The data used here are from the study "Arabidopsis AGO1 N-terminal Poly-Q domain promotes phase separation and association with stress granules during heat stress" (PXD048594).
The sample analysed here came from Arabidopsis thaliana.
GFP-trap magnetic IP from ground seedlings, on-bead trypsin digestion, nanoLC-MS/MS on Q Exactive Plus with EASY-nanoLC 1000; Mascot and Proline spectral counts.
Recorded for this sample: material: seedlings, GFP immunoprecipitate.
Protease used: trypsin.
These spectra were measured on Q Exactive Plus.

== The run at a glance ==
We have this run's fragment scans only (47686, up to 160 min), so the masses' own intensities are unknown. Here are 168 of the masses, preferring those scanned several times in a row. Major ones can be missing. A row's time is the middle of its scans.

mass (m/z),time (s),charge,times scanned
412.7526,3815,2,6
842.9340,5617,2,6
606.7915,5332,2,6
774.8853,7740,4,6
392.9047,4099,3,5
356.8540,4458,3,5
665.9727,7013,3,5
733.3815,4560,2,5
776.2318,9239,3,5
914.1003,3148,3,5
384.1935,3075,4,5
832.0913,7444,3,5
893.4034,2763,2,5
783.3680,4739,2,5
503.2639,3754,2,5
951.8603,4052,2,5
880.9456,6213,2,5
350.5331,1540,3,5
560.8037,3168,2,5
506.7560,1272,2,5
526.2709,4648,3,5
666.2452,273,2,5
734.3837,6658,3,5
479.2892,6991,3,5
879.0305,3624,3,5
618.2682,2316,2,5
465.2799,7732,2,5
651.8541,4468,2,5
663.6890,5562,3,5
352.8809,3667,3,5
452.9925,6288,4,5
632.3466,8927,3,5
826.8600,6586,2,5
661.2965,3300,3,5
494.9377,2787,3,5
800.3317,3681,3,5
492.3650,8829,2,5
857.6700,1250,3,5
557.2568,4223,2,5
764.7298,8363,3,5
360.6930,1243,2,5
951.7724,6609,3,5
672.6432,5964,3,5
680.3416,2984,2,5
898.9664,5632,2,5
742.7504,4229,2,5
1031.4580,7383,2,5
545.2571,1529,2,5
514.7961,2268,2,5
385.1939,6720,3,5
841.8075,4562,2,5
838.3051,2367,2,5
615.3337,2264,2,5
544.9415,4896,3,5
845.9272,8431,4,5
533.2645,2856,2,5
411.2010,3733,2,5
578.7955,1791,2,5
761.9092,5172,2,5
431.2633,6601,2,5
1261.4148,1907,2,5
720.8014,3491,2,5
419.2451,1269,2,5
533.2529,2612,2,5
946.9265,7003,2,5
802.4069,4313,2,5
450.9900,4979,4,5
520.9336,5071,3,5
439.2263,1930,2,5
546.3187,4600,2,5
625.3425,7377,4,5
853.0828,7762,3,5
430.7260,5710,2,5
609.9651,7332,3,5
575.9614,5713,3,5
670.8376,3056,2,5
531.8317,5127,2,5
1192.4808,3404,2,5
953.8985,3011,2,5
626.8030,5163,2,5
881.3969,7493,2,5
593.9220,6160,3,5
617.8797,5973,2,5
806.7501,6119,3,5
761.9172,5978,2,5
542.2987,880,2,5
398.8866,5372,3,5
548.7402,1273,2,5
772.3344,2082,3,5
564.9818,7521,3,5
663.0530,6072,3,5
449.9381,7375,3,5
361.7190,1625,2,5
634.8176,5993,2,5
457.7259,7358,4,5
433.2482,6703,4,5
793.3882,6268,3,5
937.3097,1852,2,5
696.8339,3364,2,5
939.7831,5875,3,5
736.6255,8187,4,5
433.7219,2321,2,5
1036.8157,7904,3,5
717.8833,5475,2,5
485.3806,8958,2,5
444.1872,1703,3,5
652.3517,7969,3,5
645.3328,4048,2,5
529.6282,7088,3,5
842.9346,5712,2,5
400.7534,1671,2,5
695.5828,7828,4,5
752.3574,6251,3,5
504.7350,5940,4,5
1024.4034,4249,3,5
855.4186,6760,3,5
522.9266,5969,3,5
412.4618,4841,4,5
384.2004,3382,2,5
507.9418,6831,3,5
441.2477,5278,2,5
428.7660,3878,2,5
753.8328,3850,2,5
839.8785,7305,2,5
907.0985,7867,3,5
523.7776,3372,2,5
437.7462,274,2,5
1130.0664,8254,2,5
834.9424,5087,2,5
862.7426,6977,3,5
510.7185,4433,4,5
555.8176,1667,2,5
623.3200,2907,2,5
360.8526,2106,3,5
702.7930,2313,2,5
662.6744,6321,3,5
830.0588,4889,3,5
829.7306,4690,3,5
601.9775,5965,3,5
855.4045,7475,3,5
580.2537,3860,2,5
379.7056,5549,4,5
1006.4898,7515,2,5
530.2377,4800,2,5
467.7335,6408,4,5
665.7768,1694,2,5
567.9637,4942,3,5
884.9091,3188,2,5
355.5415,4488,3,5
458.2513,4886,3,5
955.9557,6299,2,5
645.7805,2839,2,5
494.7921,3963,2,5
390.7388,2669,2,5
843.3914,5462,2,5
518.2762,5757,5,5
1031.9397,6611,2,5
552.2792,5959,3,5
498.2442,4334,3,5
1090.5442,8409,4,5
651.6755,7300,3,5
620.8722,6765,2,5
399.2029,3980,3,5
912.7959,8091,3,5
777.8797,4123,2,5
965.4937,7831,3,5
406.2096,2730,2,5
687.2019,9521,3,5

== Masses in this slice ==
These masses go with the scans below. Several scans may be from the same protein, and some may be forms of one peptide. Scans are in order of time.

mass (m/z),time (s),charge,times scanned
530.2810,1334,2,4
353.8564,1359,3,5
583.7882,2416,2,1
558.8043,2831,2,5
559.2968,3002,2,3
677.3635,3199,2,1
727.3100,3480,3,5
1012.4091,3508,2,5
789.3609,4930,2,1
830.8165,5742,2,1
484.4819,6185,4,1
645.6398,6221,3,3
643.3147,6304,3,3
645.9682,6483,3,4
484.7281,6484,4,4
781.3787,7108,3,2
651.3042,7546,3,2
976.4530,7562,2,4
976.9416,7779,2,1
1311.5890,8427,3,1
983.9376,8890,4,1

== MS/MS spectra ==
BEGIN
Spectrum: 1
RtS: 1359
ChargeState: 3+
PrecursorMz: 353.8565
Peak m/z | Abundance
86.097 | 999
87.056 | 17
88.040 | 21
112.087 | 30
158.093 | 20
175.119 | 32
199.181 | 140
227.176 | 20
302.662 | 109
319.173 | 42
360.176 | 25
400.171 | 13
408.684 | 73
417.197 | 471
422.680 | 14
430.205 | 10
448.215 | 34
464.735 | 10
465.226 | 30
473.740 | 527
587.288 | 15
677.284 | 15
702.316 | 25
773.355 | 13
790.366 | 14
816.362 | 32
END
Fragment matches:
* 86.097 = imm L/I
* 87.056 = imm N
* 88.040 = imm D
* 112.087 = imm R-NH3
* 158.093 = y1-NH3
* 175.119 = y1
* 199.181 = a2
* 227.176 = b2
* 302.662 = y5++
* 319.173 = y3
* 360.176 = y6++
* 408.684 = y7-NH3++
* 417.197 = y7++
* 430.205 = y4-H2O
* 448.215 = y4
* 464.735 = y8-H2O++
* 465.226 = y8-NH3++
* 473.740 = y8++
* 587.288 = y5-NH3
* 702.316 = y6-NH3
* 816.362 = y7-NH3
Peptide: IINDRESGR
Est. probability: 0.99

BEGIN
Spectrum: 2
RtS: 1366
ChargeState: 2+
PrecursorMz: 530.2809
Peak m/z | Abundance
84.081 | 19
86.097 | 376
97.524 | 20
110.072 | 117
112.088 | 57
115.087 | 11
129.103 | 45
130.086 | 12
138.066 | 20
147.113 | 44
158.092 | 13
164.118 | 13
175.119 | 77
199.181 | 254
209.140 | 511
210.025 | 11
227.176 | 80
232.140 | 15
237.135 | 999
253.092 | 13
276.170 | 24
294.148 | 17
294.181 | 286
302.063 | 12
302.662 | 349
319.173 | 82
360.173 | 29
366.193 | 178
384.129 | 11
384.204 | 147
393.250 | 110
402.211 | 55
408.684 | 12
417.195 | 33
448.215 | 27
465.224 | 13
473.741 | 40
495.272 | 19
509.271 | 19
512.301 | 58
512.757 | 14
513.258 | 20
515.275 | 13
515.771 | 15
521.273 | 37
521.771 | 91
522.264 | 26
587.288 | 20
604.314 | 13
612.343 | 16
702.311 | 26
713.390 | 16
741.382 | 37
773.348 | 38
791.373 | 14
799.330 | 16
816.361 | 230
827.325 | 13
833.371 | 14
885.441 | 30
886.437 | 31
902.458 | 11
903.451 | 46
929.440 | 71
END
Same neutral mass as scan 1, in a different charge state and at about the same time. The peaks in common include that scan's b2, y1, y3, y4, y5++, y6++, y7++ and y8++.
Fragment matches:
* 86.097 = imm L/I
* 112.088 = imm R-NH3
* 158.092 = y1-NH3
* 175.119 = y1
* 199.181 = a2
* 227.176 = b2
* 232.140 = y2
* 294.148 = y5-NH3++
* 302.662 = y5++
* 319.173 = y3
* 360.173 = y6++
* 408.684 = y7-NH3++
* 417.195 = y7++
* 448.215 = y4
* 465.224 = y8-NH3++
* 473.741 = y8++
* 521.273 = parent-H2O++
* 521.771 = parent-NH3++
* 587.288 = y5-NH3
* 604.314 = y5
* 612.343 = b5
* 702.311 = y6-NH3
* 713.390 = a6
* 741.382 = b6
* 816.361 = y7-NH3
* 833.371 = y7
* 885.441 = b8
* 886.437 = b8 iso1
* 929.440 = y8-NH3
Peptide: IINDRESGR
Est. probability: 0.99

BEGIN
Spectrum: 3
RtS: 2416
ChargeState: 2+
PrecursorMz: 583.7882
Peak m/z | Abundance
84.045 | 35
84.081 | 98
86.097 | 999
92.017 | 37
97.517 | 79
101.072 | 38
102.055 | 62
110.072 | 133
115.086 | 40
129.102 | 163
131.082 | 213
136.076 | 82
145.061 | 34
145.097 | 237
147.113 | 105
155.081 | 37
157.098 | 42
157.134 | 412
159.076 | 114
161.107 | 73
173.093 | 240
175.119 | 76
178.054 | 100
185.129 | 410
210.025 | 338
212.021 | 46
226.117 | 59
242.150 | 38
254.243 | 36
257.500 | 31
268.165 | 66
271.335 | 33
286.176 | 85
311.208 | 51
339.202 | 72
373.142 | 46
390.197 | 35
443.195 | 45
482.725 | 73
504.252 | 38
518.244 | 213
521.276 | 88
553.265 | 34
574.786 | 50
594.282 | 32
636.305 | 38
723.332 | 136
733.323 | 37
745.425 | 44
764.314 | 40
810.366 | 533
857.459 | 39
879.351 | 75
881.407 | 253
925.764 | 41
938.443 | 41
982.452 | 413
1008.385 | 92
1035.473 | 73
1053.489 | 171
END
Fragment matches:
* 84.081 = imm K-NH3
* 86.097 = imm L/I
* 129.102 = y1-H2O
* 131.082 = int. AS-CO
* 145.097 = int. AT-CO
* 147.113 = y1
* 155.081 = int. AT-H2O
* 157.134 = a2
* 159.076 = int. AS
* 173.093 = int. AT
* 185.129 = b2
* 268.165 = b3-H2O
* 286.176 = b3
* 339.202 = b4-H2O
* 482.725 = y9-H2O++
* 504.252 = y4-NH3
* 518.244 = y10-H2O++
* 521.276 = y4
* 574.786 = parent-H2O++
* 636.305 = y5
* 723.332 = y6
* 810.366 = y7
* 881.407 = y8
* 982.452 = y9
* 1035.473 = y10-H2O
* 1053.489 = y10
Peptide: IATASSDC(cam)TIK
Est. probability: 0.99

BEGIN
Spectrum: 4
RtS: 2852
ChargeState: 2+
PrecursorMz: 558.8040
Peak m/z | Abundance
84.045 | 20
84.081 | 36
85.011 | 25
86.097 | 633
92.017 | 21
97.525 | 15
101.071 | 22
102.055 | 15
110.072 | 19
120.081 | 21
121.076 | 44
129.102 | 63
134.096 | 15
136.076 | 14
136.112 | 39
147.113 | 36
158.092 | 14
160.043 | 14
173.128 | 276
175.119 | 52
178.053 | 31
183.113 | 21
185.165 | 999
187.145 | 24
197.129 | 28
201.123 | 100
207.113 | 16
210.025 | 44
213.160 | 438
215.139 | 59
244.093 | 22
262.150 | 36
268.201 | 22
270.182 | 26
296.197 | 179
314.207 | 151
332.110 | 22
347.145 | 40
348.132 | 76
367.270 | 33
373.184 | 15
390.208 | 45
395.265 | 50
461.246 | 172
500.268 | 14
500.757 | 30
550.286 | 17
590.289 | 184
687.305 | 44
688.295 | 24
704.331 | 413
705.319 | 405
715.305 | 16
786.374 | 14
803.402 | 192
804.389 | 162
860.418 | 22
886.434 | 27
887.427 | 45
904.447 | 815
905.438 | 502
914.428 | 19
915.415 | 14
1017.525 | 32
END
Fragment matches:
* 84.045 = imm E-H2O
* 86.097 = imm L/I
* 101.071 = imm Q
* 102.055 = imm E
* 158.092 = y1-NH3
* 173.128 = int. TV-CO
* 175.119 = y1
* 183.113 = int. TV-H2O
* 185.165 = a2
* 187.145 = int. IT-CO
* 197.129 = int. IT-H2O
* 201.123 = int. TV
* 213.160 = b2
* 215.139 = int. IT
* 244.093 = int. NE
* 262.150 = y2
* 296.197 = b3-H2O
* 314.207 = b3
* 373.184 = y3-NH3
* 390.208 = y3
* 395.265 = b4-H2O
* 461.246 = y4
* 500.268 = y9-H2O++
* 500.757 = y9-NH3++
* 550.286 = parent-NH3++
* 590.289 = y5
* 687.305 = y6-NH3
* 704.331 = y6
* 786.374 = y7-NH3
* 803.402 = y7
* 886.434 = y8-H2O
* 887.427 = y8-NH3
* 904.447 = y8
* 1017.525 = y9
Peptide: VITVNEAQSR
Est. probability: 0.99

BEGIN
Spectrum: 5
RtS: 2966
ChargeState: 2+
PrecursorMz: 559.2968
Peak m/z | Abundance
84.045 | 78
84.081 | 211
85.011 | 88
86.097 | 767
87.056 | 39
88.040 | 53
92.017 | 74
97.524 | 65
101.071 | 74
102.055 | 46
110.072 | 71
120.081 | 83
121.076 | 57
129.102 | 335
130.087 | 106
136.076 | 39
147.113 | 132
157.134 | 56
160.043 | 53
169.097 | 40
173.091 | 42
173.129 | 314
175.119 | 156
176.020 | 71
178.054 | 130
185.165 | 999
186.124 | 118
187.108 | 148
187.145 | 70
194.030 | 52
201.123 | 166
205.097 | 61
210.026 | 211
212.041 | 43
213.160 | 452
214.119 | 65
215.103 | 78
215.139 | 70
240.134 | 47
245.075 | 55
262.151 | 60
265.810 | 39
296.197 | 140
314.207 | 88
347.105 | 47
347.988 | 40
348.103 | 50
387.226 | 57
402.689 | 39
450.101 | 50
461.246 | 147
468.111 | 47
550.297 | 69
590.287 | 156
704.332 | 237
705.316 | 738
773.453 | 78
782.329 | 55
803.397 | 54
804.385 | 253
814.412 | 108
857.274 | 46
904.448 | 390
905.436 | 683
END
Relative to scan 4, this peptide measures about 0.99 Da heavier. Recurring here: scan 4's b2, b3, y1, y2, y4 and y5. Shifted by that mass: that scan's y6 to 705.316, y7 to 804.385, y8 to 905.436.
Fragment matches:
* 84.045 = imm E-H2O
* 86.097 = imm L/I
* 101.071 = imm Q
* 102.055 = imm E
* 173.129 = int. TV-CO
* 175.119 = y1
* 185.165 = a2
* 187.108 = int. VN(deam)-CO
* 187.145 = int. IT-CO
* 201.123 = int. TV
* 213.160 = b2
* 215.103 = int. VN(deam)
* 215.139 = int. IT
* 245.075 = int. N(deam)E
* 262.151 = y2
* 296.197 = b3-H2O
* 314.207 = b3
* 402.689 = y7++
* 461.246 = y4
* 550.297 = parent-H2O++
* 590.287 = y5
* 705.316 = y6
* 804.385 = y7
* 905.436 = y8
Peptide: VITVN(deam)EAQSR
Est. probability: 0.99

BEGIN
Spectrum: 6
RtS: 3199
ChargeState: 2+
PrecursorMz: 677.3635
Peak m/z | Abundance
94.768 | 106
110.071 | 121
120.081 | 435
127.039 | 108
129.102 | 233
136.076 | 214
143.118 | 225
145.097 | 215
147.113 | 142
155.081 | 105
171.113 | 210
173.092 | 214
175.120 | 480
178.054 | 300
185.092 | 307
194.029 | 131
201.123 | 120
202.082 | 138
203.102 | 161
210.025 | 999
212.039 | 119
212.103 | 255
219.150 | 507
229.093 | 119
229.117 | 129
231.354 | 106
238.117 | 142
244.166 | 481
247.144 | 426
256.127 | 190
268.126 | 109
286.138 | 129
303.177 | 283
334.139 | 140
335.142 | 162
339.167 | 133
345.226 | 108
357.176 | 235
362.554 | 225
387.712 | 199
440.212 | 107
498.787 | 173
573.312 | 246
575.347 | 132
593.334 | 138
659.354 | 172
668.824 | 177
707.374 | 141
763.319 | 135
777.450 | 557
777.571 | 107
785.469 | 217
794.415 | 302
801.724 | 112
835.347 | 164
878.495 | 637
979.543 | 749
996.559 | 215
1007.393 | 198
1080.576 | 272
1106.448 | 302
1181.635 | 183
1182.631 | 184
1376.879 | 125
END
Fragment matches:
* 145.097 = a2
* 155.081 = b2-H2O
* 173.092 = b2
* 175.120 = y1
* 256.127 = b3-H2O
* 357.176 = b4-H2O
* 575.347 = y5
* 777.450 = y7
* 878.495 = y8
* 979.543 = y9
* 1080.576 = y10
* 1181.635 = y11
* 1182.631 = y11 iso1
Peptide: ATTTTTTTTSVLR
Est. probability: 0.99

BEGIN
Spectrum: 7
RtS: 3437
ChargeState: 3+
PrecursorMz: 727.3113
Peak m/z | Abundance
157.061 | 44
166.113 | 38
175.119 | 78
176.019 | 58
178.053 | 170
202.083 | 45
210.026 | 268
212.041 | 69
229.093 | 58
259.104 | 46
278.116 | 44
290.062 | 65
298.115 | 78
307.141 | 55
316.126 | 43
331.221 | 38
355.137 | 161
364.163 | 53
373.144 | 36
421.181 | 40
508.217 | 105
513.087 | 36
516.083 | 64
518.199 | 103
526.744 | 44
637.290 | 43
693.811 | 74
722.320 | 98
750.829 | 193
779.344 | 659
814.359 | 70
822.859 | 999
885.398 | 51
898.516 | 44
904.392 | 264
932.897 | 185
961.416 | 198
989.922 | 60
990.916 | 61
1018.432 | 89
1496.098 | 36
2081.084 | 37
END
Fragment matches:
* 166.113 = y2++
* 175.119 = y1
* 202.083 = b3
* 229.093 = int. GGGG
* 259.104 = b4
* 278.116 = int. GGY
* 298.115 = b5-H2O
* 316.126 = b5
* 331.221 = y2
* 355.137 = b6-H2O
* 373.144 = b6
* 518.199 = b7-H2O
* 526.744 = y11++
* 693.811 = y15++
* 722.320 = y16++
* 750.829 = y17++
* 779.344 = y18++
* 814.359 = y19-NH3++
* 822.859 = y19++
* 904.392 = y20++
* 932.897 = y21++
* 961.416 = y22++
* 989.922 = y23++
* 1018.432 = y24++
Peptide: SGGGGGYSGGGGGGYSGGGGGGYERR
Est. probability: 0.99

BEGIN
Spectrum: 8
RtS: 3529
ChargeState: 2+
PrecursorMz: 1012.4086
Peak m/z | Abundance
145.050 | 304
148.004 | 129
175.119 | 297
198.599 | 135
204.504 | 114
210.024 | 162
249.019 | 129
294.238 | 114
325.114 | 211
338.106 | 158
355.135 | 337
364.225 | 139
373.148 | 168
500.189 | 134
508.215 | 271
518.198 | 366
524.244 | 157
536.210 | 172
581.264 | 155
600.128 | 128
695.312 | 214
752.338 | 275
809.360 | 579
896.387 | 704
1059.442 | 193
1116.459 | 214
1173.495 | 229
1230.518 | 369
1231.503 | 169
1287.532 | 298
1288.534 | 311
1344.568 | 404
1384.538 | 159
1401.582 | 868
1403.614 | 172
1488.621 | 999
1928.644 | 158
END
Fragment matches:
* 175.119 = y1
* 355.135 = b6-H2O
* 373.148 = b6
* 508.215 = a7
* 518.198 = b7-H2O
* 524.244 = y4
* 536.210 = b7
* 581.264 = y5
* 695.312 = y7
* 752.338 = y8
* 809.360 = y9
* 896.387 = y10
* 1059.442 = y11
* 1116.459 = y12
* 1173.495 = y13
* 1230.518 = y14
* 1287.532 = y15
* 1288.534 = y15 iso1
* 1344.568 = y16
* 1384.538 = y17-NH3
* 1401.582 = y17
* 1488.621 = y18
Peptide: SGGGGGYSGGGGGGYSGGGGGGYER
Est. probability: 0.99

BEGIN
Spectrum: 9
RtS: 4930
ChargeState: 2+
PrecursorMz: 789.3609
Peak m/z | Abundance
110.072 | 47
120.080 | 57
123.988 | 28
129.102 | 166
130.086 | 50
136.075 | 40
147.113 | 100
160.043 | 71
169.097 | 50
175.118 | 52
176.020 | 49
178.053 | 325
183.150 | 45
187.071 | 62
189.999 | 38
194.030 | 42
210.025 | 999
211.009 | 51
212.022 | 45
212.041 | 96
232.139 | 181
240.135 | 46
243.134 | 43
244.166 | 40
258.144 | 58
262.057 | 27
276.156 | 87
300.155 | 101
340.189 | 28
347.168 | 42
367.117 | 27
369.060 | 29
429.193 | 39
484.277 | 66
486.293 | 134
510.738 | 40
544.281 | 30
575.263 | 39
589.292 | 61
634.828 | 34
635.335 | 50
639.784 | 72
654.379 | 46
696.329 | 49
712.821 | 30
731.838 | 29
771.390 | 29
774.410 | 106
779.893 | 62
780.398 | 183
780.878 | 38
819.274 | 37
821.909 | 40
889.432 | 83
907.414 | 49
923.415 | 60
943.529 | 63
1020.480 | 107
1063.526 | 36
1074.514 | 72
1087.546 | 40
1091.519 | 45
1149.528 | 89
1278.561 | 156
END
Fragment matches:
* 175.118 = y1
* 187.071 = b2
* 232.139 = y2
* 300.155 = b3
* 347.168 = y3
* 429.193 = b4
* 510.738 = y9++
* 575.263 = y10++
* 589.292 = y5
* 639.784 = y11++
* 696.329 = y12++
* 731.838 = y13++
* 774.410 = y7
* 889.432 = y8
* 1020.480 = y9
* 1149.528 = y10
* 1278.561 = y11
Peptide: DAIEEMN(deam)GKELDGR
Est. probability: 0.98

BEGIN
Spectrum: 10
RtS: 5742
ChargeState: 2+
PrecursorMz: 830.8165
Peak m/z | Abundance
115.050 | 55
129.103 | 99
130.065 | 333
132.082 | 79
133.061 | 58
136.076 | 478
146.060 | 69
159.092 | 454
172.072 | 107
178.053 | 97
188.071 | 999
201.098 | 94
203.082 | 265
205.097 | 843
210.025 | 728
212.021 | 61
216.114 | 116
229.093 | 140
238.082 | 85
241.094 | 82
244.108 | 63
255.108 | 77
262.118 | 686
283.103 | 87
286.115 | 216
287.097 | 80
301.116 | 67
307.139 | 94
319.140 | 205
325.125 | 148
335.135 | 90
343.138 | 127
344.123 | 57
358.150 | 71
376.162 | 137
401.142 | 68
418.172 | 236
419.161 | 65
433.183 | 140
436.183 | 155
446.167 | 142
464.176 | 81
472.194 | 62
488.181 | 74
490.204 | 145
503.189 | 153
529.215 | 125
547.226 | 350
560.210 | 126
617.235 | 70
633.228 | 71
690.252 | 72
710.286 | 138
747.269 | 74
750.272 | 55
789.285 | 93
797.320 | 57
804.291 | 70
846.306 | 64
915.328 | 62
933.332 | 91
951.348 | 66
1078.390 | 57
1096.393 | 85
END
Fragment matches:
* 115.050 = int. GG
* 136.076 = imm Y
* 159.092 = imm W
* 172.072 = int. GGG
* 205.097 = y1
* 229.093 = int. GGGG
* 244.108 = y2-H2O
* 262.118 = y2
* 283.103 = b4-H2O
* 287.097 = int. GGGD
* 301.116 = b4
* 319.140 = y3
* 335.135 = int. GGGY
* 358.150 = y4-H2O
* 376.162 = y4
* 433.183 = y5
* 436.183 = a5
* 446.167 = b5-H2O
* 464.176 = b5
* 490.204 = y6
* 503.189 = b6-H2O
* 547.226 = y7
* 560.210 = b7-H2O
* 617.235 = b8-H2O
* 710.286 = y8
* 750.272 = b9
* 789.285 = b10-H2O
* 797.320 = y9
* 846.306 = b11-H2O
* 933.332 = b12-H2O
* 951.348 = b12
* 1096.393 = b13-H2O
Peptide: EGGGYGGGDGGSYGGGGGGW
Est. probability: 0.99

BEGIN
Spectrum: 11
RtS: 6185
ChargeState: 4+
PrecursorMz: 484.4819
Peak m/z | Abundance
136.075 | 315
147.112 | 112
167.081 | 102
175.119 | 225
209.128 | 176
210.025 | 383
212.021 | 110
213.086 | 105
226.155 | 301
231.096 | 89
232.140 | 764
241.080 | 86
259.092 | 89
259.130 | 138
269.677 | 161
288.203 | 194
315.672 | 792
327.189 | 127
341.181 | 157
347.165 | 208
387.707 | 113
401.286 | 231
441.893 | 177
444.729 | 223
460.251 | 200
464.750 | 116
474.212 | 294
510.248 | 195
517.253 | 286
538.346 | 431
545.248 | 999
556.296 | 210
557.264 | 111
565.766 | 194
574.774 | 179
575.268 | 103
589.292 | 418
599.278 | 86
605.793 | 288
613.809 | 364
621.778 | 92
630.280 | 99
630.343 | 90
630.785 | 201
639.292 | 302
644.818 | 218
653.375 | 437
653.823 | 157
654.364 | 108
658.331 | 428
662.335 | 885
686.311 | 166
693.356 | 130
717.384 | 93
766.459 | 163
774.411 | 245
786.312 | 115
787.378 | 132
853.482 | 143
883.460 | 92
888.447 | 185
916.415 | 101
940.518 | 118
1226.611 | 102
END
Relative to scan 9, this peptide measures about 357.19 Da heavier. Shared peaks include that scan's y1, y2, y3, y5 and y7.
Fragment matches:
* 175.119 = y1
* 231.096 = int. EE-CO
* 232.140 = y2
* 241.080 = int. EE-H2O
* 259.092 = int. EE
* 347.165 = y3
* 387.707 = y7++
* 444.729 = y8++
* 460.251 = y4
* 474.212 = b4
* 510.248 = y9++
* 517.253 = a5
* 545.248 = b5
* 565.766 = y10-H2O++
* 574.774 = y10++
* 589.292 = y5
* 630.280 = y11-H2O++
* 639.292 = y11++
* 658.331 = b6
* 717.384 = y6
* 774.411 = y7
* 787.378 = b7
* 888.447 = y8
* 916.415 = b8
Peptide: AMRDAIEEMNGKELDGR
Est. probability: 0.99

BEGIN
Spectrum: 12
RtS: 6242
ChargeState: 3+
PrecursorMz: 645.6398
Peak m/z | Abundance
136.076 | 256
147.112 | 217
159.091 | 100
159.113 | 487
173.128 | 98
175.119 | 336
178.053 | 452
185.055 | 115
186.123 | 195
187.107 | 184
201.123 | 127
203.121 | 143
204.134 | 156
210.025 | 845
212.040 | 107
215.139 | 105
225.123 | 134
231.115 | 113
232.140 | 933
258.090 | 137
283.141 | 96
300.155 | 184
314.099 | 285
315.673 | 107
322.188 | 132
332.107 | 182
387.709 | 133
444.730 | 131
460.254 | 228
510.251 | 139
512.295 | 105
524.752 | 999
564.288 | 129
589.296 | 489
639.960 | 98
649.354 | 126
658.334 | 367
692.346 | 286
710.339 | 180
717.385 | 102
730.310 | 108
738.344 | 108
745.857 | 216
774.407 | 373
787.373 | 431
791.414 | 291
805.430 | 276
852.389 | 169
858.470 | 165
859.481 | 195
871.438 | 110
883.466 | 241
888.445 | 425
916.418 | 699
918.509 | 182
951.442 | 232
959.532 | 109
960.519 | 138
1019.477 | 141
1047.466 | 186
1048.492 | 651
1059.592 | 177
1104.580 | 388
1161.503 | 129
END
Same neutral mass as scan 11, at another charge. The peaks in common include scan 11's y4, y5, y6, y7, y7++, y8, y8++ and y9++.
Fragment matches:
* 175.119 = y1
* 232.140 = y2
* 300.155 = int. DAI
* 387.709 = y7++
* 444.730 = y8++
* 460.254 = y4
* 510.251 = y9++
* 589.296 = y5
* 639.960 = parent-NH3+++
* 658.334 = b6
* 717.385 = y6
* 738.344 = b13++
* 774.407 = y7
* 787.373 = b7
* 852.389 = b15++
* 871.438 = y8-NH3
* 888.445 = y8
* 916.418 = b8
* 1019.477 = y9
* 1047.466 = b9
* 1161.503 = b10
Peptide: AMRDAIEEMNGKELDGR
Est. probability: 0.99

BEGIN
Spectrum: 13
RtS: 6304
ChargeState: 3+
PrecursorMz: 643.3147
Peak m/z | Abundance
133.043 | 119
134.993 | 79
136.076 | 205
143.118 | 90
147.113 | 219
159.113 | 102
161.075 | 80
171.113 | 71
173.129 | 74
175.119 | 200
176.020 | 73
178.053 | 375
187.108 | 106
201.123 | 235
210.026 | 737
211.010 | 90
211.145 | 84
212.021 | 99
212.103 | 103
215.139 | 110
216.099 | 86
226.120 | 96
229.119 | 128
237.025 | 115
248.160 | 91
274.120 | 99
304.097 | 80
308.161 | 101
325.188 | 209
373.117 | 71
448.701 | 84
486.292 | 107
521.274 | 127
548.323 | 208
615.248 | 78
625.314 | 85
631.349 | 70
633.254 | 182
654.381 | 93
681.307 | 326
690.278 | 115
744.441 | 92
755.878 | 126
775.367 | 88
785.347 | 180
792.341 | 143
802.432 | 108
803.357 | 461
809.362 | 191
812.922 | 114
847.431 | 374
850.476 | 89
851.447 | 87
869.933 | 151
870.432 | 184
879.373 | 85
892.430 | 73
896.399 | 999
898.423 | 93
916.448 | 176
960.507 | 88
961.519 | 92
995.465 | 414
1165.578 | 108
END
Fragment matches:
* 133.043 = imm C(cam)
* 147.113 = y1
* 248.160 = y2
* 274.120 = b2
* 448.701 = y7++
* 521.274 = y4
* 615.248 = b5-H2O
* 633.254 = b5
* 681.307 = y5
* 775.367 = a7
* 785.347 = b7-H2O
* 792.341 = y6-NH3
* 803.357 = b7
* 809.362 = y6
* 879.373 = y7-NH3
* 896.399 = y7
* 898.423 = b8-H2O
* 916.448 = b8
Peptide: IC(cam)ETELGLISQC(cam)C(cam)LTK at M+3
Est. probability: 0.99

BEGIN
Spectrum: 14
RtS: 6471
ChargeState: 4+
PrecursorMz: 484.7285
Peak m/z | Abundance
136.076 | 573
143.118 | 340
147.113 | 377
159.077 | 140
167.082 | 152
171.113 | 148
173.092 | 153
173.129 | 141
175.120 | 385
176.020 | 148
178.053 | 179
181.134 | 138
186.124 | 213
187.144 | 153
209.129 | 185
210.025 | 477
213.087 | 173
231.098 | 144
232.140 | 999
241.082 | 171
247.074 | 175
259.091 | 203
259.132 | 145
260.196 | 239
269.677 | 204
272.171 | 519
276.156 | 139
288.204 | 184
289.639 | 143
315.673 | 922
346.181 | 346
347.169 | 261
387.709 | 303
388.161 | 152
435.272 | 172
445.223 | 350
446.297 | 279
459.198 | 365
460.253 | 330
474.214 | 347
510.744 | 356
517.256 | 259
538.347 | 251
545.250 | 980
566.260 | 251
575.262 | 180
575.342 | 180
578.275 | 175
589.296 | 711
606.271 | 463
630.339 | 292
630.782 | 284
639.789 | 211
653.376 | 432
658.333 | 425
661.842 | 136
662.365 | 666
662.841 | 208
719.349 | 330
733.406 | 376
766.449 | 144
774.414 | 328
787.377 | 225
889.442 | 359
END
Compared with scan 11, the neutral mass is about 0.99 Da heavier. Recurring here: scan 11's b7, y1, y2, y3, y4, y5, y7 and y7++. Moved by the same mass, divided by the ion's charge: scan 11's y8 to 889.442, y8++ to 445.223, y9++ to 510.744, y10++ to 575.262, y11++ to 639.789.
Fragment matches:
* 175.120 = y1
* 232.140 = y2
* 347.169 = y3
* 387.709 = y7++
* 445.223 = y8++
* 460.253 = y4
* 474.214 = b4
* 510.744 = y9++
* 517.256 = a5
* 545.250 = b5
* 566.260 = y10-H2O++
* 575.262 = y10++
* 589.296 = y5
* 630.339 = a6
* 630.782 = y11-H2O++
* 639.789 = y11++
* 658.333 = b6
* 774.414 = y7
* 787.377 = b7
* 889.442 = y8
Peptide: AMRDAIEEMN(deam)GKELDGR
Est. probability: 0.99

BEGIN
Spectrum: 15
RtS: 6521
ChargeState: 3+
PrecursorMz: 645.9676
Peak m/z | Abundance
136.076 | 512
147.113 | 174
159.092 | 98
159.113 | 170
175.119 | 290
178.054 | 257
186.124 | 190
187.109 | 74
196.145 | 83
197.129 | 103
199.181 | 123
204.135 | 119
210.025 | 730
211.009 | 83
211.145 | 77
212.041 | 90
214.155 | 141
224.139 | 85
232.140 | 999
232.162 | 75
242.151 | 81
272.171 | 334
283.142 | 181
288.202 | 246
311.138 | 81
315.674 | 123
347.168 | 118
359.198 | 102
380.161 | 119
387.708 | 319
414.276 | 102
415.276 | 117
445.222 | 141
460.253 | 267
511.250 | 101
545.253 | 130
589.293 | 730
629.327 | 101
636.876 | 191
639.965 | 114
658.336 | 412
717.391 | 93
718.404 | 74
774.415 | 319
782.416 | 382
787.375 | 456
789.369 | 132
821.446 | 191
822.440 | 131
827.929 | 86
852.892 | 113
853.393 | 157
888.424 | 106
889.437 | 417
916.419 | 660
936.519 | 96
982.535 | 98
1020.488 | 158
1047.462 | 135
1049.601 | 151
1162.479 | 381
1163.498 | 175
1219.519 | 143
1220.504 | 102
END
The same neutral mass as scan 14, in a different charge state. Shared peaks include that scan's y2, y3, y4, y5, y7, y7++, y8 and y8++.
Fragment matches:
* 175.119 = y1
* 186.124 = int. GK
* 232.140 = y2
* 347.168 = y3
* 359.198 = y6++
* 387.708 = y7++
* 445.222 = y8++
* 460.253 = y4
* 545.253 = b5
* 589.293 = y5
* 639.965 = parent-H2O+++
* 658.336 = b6
* 717.391 = y6
* 774.415 = y7
* 787.375 = b7
* 789.369 = y14++
* 852.892 = b15++
* 853.393 = b15++ iso1
* 888.424 = a8
* 889.437 = y8
* 916.419 = b8
* 1020.488 = y9
* 1047.462 = b9
* 1162.479 = b10
* 1219.519 = b11
Peptide: AMRDAIEEMN(deam)GKELDGR
Est. probability: 0.99

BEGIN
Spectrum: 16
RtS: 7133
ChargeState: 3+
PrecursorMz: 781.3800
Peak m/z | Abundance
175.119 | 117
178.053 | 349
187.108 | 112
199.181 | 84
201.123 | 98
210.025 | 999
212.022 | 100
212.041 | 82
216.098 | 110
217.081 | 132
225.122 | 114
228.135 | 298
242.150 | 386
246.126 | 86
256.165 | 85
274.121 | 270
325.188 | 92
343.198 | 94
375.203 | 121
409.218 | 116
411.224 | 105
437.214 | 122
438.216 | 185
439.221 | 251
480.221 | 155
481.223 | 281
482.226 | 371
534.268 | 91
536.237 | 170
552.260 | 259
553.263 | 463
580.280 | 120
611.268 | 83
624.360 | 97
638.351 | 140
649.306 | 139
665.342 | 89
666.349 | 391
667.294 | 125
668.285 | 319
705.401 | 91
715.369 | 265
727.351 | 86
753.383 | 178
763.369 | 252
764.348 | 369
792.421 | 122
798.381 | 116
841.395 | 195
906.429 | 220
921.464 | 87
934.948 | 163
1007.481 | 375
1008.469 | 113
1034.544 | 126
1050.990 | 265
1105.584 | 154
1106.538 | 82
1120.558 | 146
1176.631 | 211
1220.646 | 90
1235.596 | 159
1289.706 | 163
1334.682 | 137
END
Fragment matches:
* 175.119 = y1
* 225.122 = b2-NH3
* 242.150 = b2
* 325.188 = b3-H2O
* 343.198 = b3
* 534.268 = y4
* 649.306 = y5
* 763.369 = b7
* 906.429 = y8
* 934.948 = y17++
* 1007.481 = y9
* 1050.990 = y19++
* 1120.558 = y10
* 1235.596 = y11
Peptide: IQTMTTSDTKDITGTVDEVMR
Est. probability: 0.99

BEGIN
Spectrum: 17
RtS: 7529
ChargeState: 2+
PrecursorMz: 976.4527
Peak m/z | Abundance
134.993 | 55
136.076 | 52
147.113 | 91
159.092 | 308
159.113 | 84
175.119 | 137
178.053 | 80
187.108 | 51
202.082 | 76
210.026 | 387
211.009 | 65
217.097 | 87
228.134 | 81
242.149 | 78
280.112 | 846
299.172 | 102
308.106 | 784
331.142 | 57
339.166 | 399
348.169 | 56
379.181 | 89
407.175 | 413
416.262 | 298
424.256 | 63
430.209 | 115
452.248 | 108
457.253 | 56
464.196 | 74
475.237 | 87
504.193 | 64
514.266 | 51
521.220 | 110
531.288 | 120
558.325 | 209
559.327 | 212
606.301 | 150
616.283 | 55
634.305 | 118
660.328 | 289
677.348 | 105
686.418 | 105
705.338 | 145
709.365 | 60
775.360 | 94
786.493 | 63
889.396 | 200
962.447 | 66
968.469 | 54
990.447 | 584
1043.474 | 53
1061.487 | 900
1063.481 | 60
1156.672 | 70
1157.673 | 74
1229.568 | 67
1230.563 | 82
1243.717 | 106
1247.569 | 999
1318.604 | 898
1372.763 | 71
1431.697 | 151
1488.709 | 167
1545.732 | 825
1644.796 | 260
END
Fragment matches:
* 159.092 = imm W
* 175.119 = y1
* 228.134 = int. GGL
* 242.149 = int. LQ
* 280.112 = a2
* 299.172 = int. GGLA
* 308.106 = b2
* 379.181 = a3
* 407.175 = b3
* 416.262 = y3
* 430.209 = int. AWAT
* 464.196 = b4
* 514.266 = y4-NH3
* 521.220 = b5
* 531.288 = y4
* 634.305 = b6
* 660.328 = y5
* 677.348 = a7
* 705.338 = b7
* 775.360 = y6
* 889.396 = y7
* 962.447 = b9
* 990.447 = y8
* 1043.474 = y9-H2O
* 1061.487 = y9
* 1247.569 = y10
* 1318.604 = y11
* 1431.697 = y12
* 1488.709 = y13
* 1545.732 = y14
* 1644.796 = y15
Peptide: C(cam)FVGGLAWATNDEDLQR
Est. probability: 0.99

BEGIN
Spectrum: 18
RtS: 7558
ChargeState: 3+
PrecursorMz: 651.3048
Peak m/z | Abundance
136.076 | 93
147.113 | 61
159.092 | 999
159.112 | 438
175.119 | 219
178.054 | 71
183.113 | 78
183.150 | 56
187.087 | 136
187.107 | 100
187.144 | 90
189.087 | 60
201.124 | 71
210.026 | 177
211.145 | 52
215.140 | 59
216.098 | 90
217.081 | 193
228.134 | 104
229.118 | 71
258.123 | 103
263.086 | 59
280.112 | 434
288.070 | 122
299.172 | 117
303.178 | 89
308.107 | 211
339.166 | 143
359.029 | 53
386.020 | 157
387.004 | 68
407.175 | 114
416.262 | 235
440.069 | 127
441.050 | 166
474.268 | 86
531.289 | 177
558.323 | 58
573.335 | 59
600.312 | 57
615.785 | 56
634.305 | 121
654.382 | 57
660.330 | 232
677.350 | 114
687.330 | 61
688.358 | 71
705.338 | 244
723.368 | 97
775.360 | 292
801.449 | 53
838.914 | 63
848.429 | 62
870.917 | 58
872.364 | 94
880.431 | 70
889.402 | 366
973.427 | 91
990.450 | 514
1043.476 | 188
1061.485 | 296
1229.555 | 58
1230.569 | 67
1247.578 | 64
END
The same neutral mass as scan 17, in a different charge state and at about the same time. Recurring here: that scan's y3, y4, y5, y6, y7, y8, y9 and y10.
Fragment matches:
* 159.092 = imm W
* 175.119 = y1
* 201.124 = int. DL-CO
* 216.098 = int. TN
* 228.134 = int. GGL
* 229.118 = int. DL
* 258.123 = int. AW
* 280.112 = a2
* 299.172 = int. GGLA
* 303.178 = y2
* 308.107 = b2
* 407.175 = b3
* 416.262 = y3
* 531.289 = y4
* 634.305 = b6
* 660.330 = y5
* 687.330 = b7-H2O
* 705.338 = b7
* 775.360 = y6
* 889.402 = y7
* 973.427 = y8-NH3
* 990.450 = y8
* 1043.476 = y9-H2O
* 1061.485 = y9
* 1229.555 = y10-H2O
* 1230.569 = y10-H2O iso1
* 1247.578 = y10
Peptide: C(cam)FVGGLAWATNDEDLQR
Est. probability: 0.99

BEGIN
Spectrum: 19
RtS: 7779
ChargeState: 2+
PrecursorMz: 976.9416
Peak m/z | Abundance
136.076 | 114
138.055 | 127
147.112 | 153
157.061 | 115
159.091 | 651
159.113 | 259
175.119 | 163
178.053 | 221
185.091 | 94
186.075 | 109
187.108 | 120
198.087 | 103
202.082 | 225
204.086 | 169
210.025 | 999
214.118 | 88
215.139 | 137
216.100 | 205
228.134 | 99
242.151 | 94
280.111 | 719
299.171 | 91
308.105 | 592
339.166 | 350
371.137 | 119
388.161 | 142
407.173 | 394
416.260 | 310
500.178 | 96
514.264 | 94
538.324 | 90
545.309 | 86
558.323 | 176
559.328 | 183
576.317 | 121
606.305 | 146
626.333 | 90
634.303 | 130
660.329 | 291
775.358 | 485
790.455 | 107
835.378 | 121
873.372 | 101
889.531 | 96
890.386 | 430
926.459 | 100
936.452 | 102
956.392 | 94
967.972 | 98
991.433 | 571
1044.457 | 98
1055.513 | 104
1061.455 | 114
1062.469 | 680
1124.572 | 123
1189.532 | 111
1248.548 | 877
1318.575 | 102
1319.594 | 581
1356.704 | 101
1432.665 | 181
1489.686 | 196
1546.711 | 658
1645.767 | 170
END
Against scan 18, the neutral mass is about 0.98 Da heavier. The peaks in common include scan 18's b2, b3, b6, y1, y3, y5 and y6. Moved by the same mass: that scan's y7 to 890.386, y8 to 991.433, y9 to 1062.469, y10 to 1248.548.
Fragment matches:
* 159.091 = imm W
* 175.119 = y1
* 214.118 = int. VGG
* 228.134 = int. GGL
* 242.151 = int. LQ
* 280.111 = a2
* 299.171 = int. GGLA
* 308.105 = b2
* 407.173 = b3
* 416.260 = y3
* 514.264 = y4-NH3
* 606.305 = a6
* 634.303 = b6
* 660.329 = y5
* 775.358 = y6
* 873.372 = y7-NH3
* 890.386 = y7
* 991.433 = y8
* 1044.457 = y9-H2O
* 1062.469 = y9
* 1248.548 = y10
* 1319.594 = y11
* 1432.665 = y12
* 1489.686 = y13
* 1546.711 = y14
* 1645.767 = y15
Peptide: C(cam)FVGGLAWATN(deam)DEDLQR
Est. probability: 0.99

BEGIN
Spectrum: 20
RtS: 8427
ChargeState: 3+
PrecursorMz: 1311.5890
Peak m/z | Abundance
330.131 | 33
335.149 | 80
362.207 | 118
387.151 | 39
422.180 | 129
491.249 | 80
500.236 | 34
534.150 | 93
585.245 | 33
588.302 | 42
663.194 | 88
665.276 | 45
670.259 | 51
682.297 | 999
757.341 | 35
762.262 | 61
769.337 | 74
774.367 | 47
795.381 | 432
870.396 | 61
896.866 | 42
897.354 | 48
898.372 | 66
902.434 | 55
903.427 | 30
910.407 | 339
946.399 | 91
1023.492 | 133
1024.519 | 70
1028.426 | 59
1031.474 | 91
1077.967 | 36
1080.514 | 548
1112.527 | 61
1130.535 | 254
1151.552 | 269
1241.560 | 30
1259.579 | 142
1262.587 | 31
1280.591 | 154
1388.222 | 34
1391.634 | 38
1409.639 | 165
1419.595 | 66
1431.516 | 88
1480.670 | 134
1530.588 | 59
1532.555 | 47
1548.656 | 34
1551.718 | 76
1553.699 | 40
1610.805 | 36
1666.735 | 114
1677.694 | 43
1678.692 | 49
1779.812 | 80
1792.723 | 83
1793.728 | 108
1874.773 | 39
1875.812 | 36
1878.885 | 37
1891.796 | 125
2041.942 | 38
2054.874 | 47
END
Fragment matches:
* 330.131 = int. AEE
* 335.149 = y2
* 362.207 = b3
* 387.151 = int. EQE
* 422.180 = y3
* 491.249 = int. YVLD
* 534.150 = int. C(cam)EED
* 585.245 = y4
* 588.302 = b5
* 665.276 = y5-NH3
* 682.297 = y5
* 774.367 = b7
* 795.381 = y6
* 902.434 = b8
* 910.407 = y7
* 1023.492 = y8
* 1031.474 = b9
* 1080.514 = y9
* 1112.527 = b10-H2O
* 1130.535 = b10
* 1151.552 = y10
* 1241.560 = b11-H2O
* 1259.579 = b11
* 1262.587 = y11-H2O
* 1280.591 = y11
* 1391.634 = y12-H2O
* 1409.639 = y12
* 1419.595 = b12
* 1480.670 = y13
* 1548.656 = b13
* 1551.718 = y14
* 1666.735 = y15
* 1677.694 = b14
* 1678.692 = b14 iso1
* 1779.812 = y16
* 1792.723 = b15
* 1793.728 = b15 iso1
* 1874.773 = b16-NH3
* 1878.885 = y17
* 1891.796 = b16
* 2041.942 = y18
Peptide: FITPEGEQEVEC(cam)EEDVYVLDAAEEAGLDLPYSC(cam)R
Est. probability: 0.99

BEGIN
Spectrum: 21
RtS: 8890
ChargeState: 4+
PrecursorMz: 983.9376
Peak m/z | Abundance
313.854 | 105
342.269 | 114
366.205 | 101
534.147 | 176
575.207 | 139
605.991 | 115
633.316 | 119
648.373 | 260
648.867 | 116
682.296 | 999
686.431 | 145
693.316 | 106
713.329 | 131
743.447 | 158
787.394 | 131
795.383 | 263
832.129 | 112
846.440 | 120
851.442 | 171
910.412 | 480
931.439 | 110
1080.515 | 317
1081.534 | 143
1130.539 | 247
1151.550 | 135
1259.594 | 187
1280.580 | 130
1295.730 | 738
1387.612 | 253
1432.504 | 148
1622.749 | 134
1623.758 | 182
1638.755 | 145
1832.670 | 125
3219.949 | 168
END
Same neutral mass as scan 20, in a different charge state, but 8 min later. Shared peaks include that scan's b10, b11, y5, y6, y7, y9, y10 and y11.
Fragment matches:
* 534.147 = int. C(cam)EED
* 682.296 = y5
* 795.383 = y6
* 910.412 = y7
* 931.439 = y17-NH3++
* 1080.515 = y9
* 1130.539 = b10
* 1151.550 = y10
* 1259.594 = b11
* 1280.580 = y11
Peptide: FITPEGEQEVEC(cam)EEDVYVLDAAEEAGLDLPYSC(cam)R
Est. probability: 0.60

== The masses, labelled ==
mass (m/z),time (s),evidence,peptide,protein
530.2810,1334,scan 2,IINDRESGR,RBG8
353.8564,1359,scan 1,IINDRESGR,RBG8
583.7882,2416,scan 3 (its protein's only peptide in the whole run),IATASSDC(cam)TIK,SEC13B (rests on one peptide)
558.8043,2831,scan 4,VITVNEAQSR,RBG8
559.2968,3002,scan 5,VITVN(deam)EAQSR,RBG8
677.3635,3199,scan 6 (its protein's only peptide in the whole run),ATTTTTTTTSVLR,T1N6.14 protein (Q9LQ83) (rests on one peptide)
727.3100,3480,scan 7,SGGGGGYSGGGGGGYSGGGGGGYERR,RBG8
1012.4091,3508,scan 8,SGGGGGYSGGGGGGYSGGGGGGYER,RBG8
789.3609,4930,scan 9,DAIEEMN(deam)GKELDGR,RBG8
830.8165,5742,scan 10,EGGGYGGGDGGSYGGGGGGW,RBG8
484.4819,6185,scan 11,AMRDAIEEMNGKELDGR,RBG8
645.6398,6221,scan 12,AMRDAIEEMNGKELDGR,RBG8
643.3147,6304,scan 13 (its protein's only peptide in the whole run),IC(cam)ETELGLISQC(cam)C(cam)LTK at M+3,AGO10 (rests on one peptide)
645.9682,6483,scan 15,AMRDAIEEMN(deam)GKELDGR,RBG8
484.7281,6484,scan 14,AMRDAIEEMN(deam)GKELDGR,RBG8
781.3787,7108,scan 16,IQTMTTSDTKDITGTVDEVMR,ISPG
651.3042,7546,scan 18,C(cam)FVGGLAWATNDEDLQR,RBG8
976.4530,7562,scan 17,C(cam)FVGGLAWATNDEDLQR,RBG8
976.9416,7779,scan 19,C(cam)FVGGLAWATN(deam)DEDLQR,RBG8
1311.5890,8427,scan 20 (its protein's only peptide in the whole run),FITPEGEQEVEC(cam)EEDVYVLDAAEEAGLDLPYSC(cam)R,FD1 (rests on one peptide)
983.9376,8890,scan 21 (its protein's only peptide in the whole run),FITPEGEQEVEC(cam)EEDVYVLDAAEEAGLDLPYSC(cam)R (uncertain),"FD1, if the peptide is right (rests on one peptide)"

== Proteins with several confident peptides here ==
- Scans 1, 2, 4, 5, 7, 8, 9, 10, 11, 12, 14, 15, 17, 18 and 19: 8 peptides of Glycine-rich RNA-binding protein 8 (RBG8, Q03251). These scans cover residues 8-24, 37-45, 59-85, 103-128 and 150-169 of its 169 residues.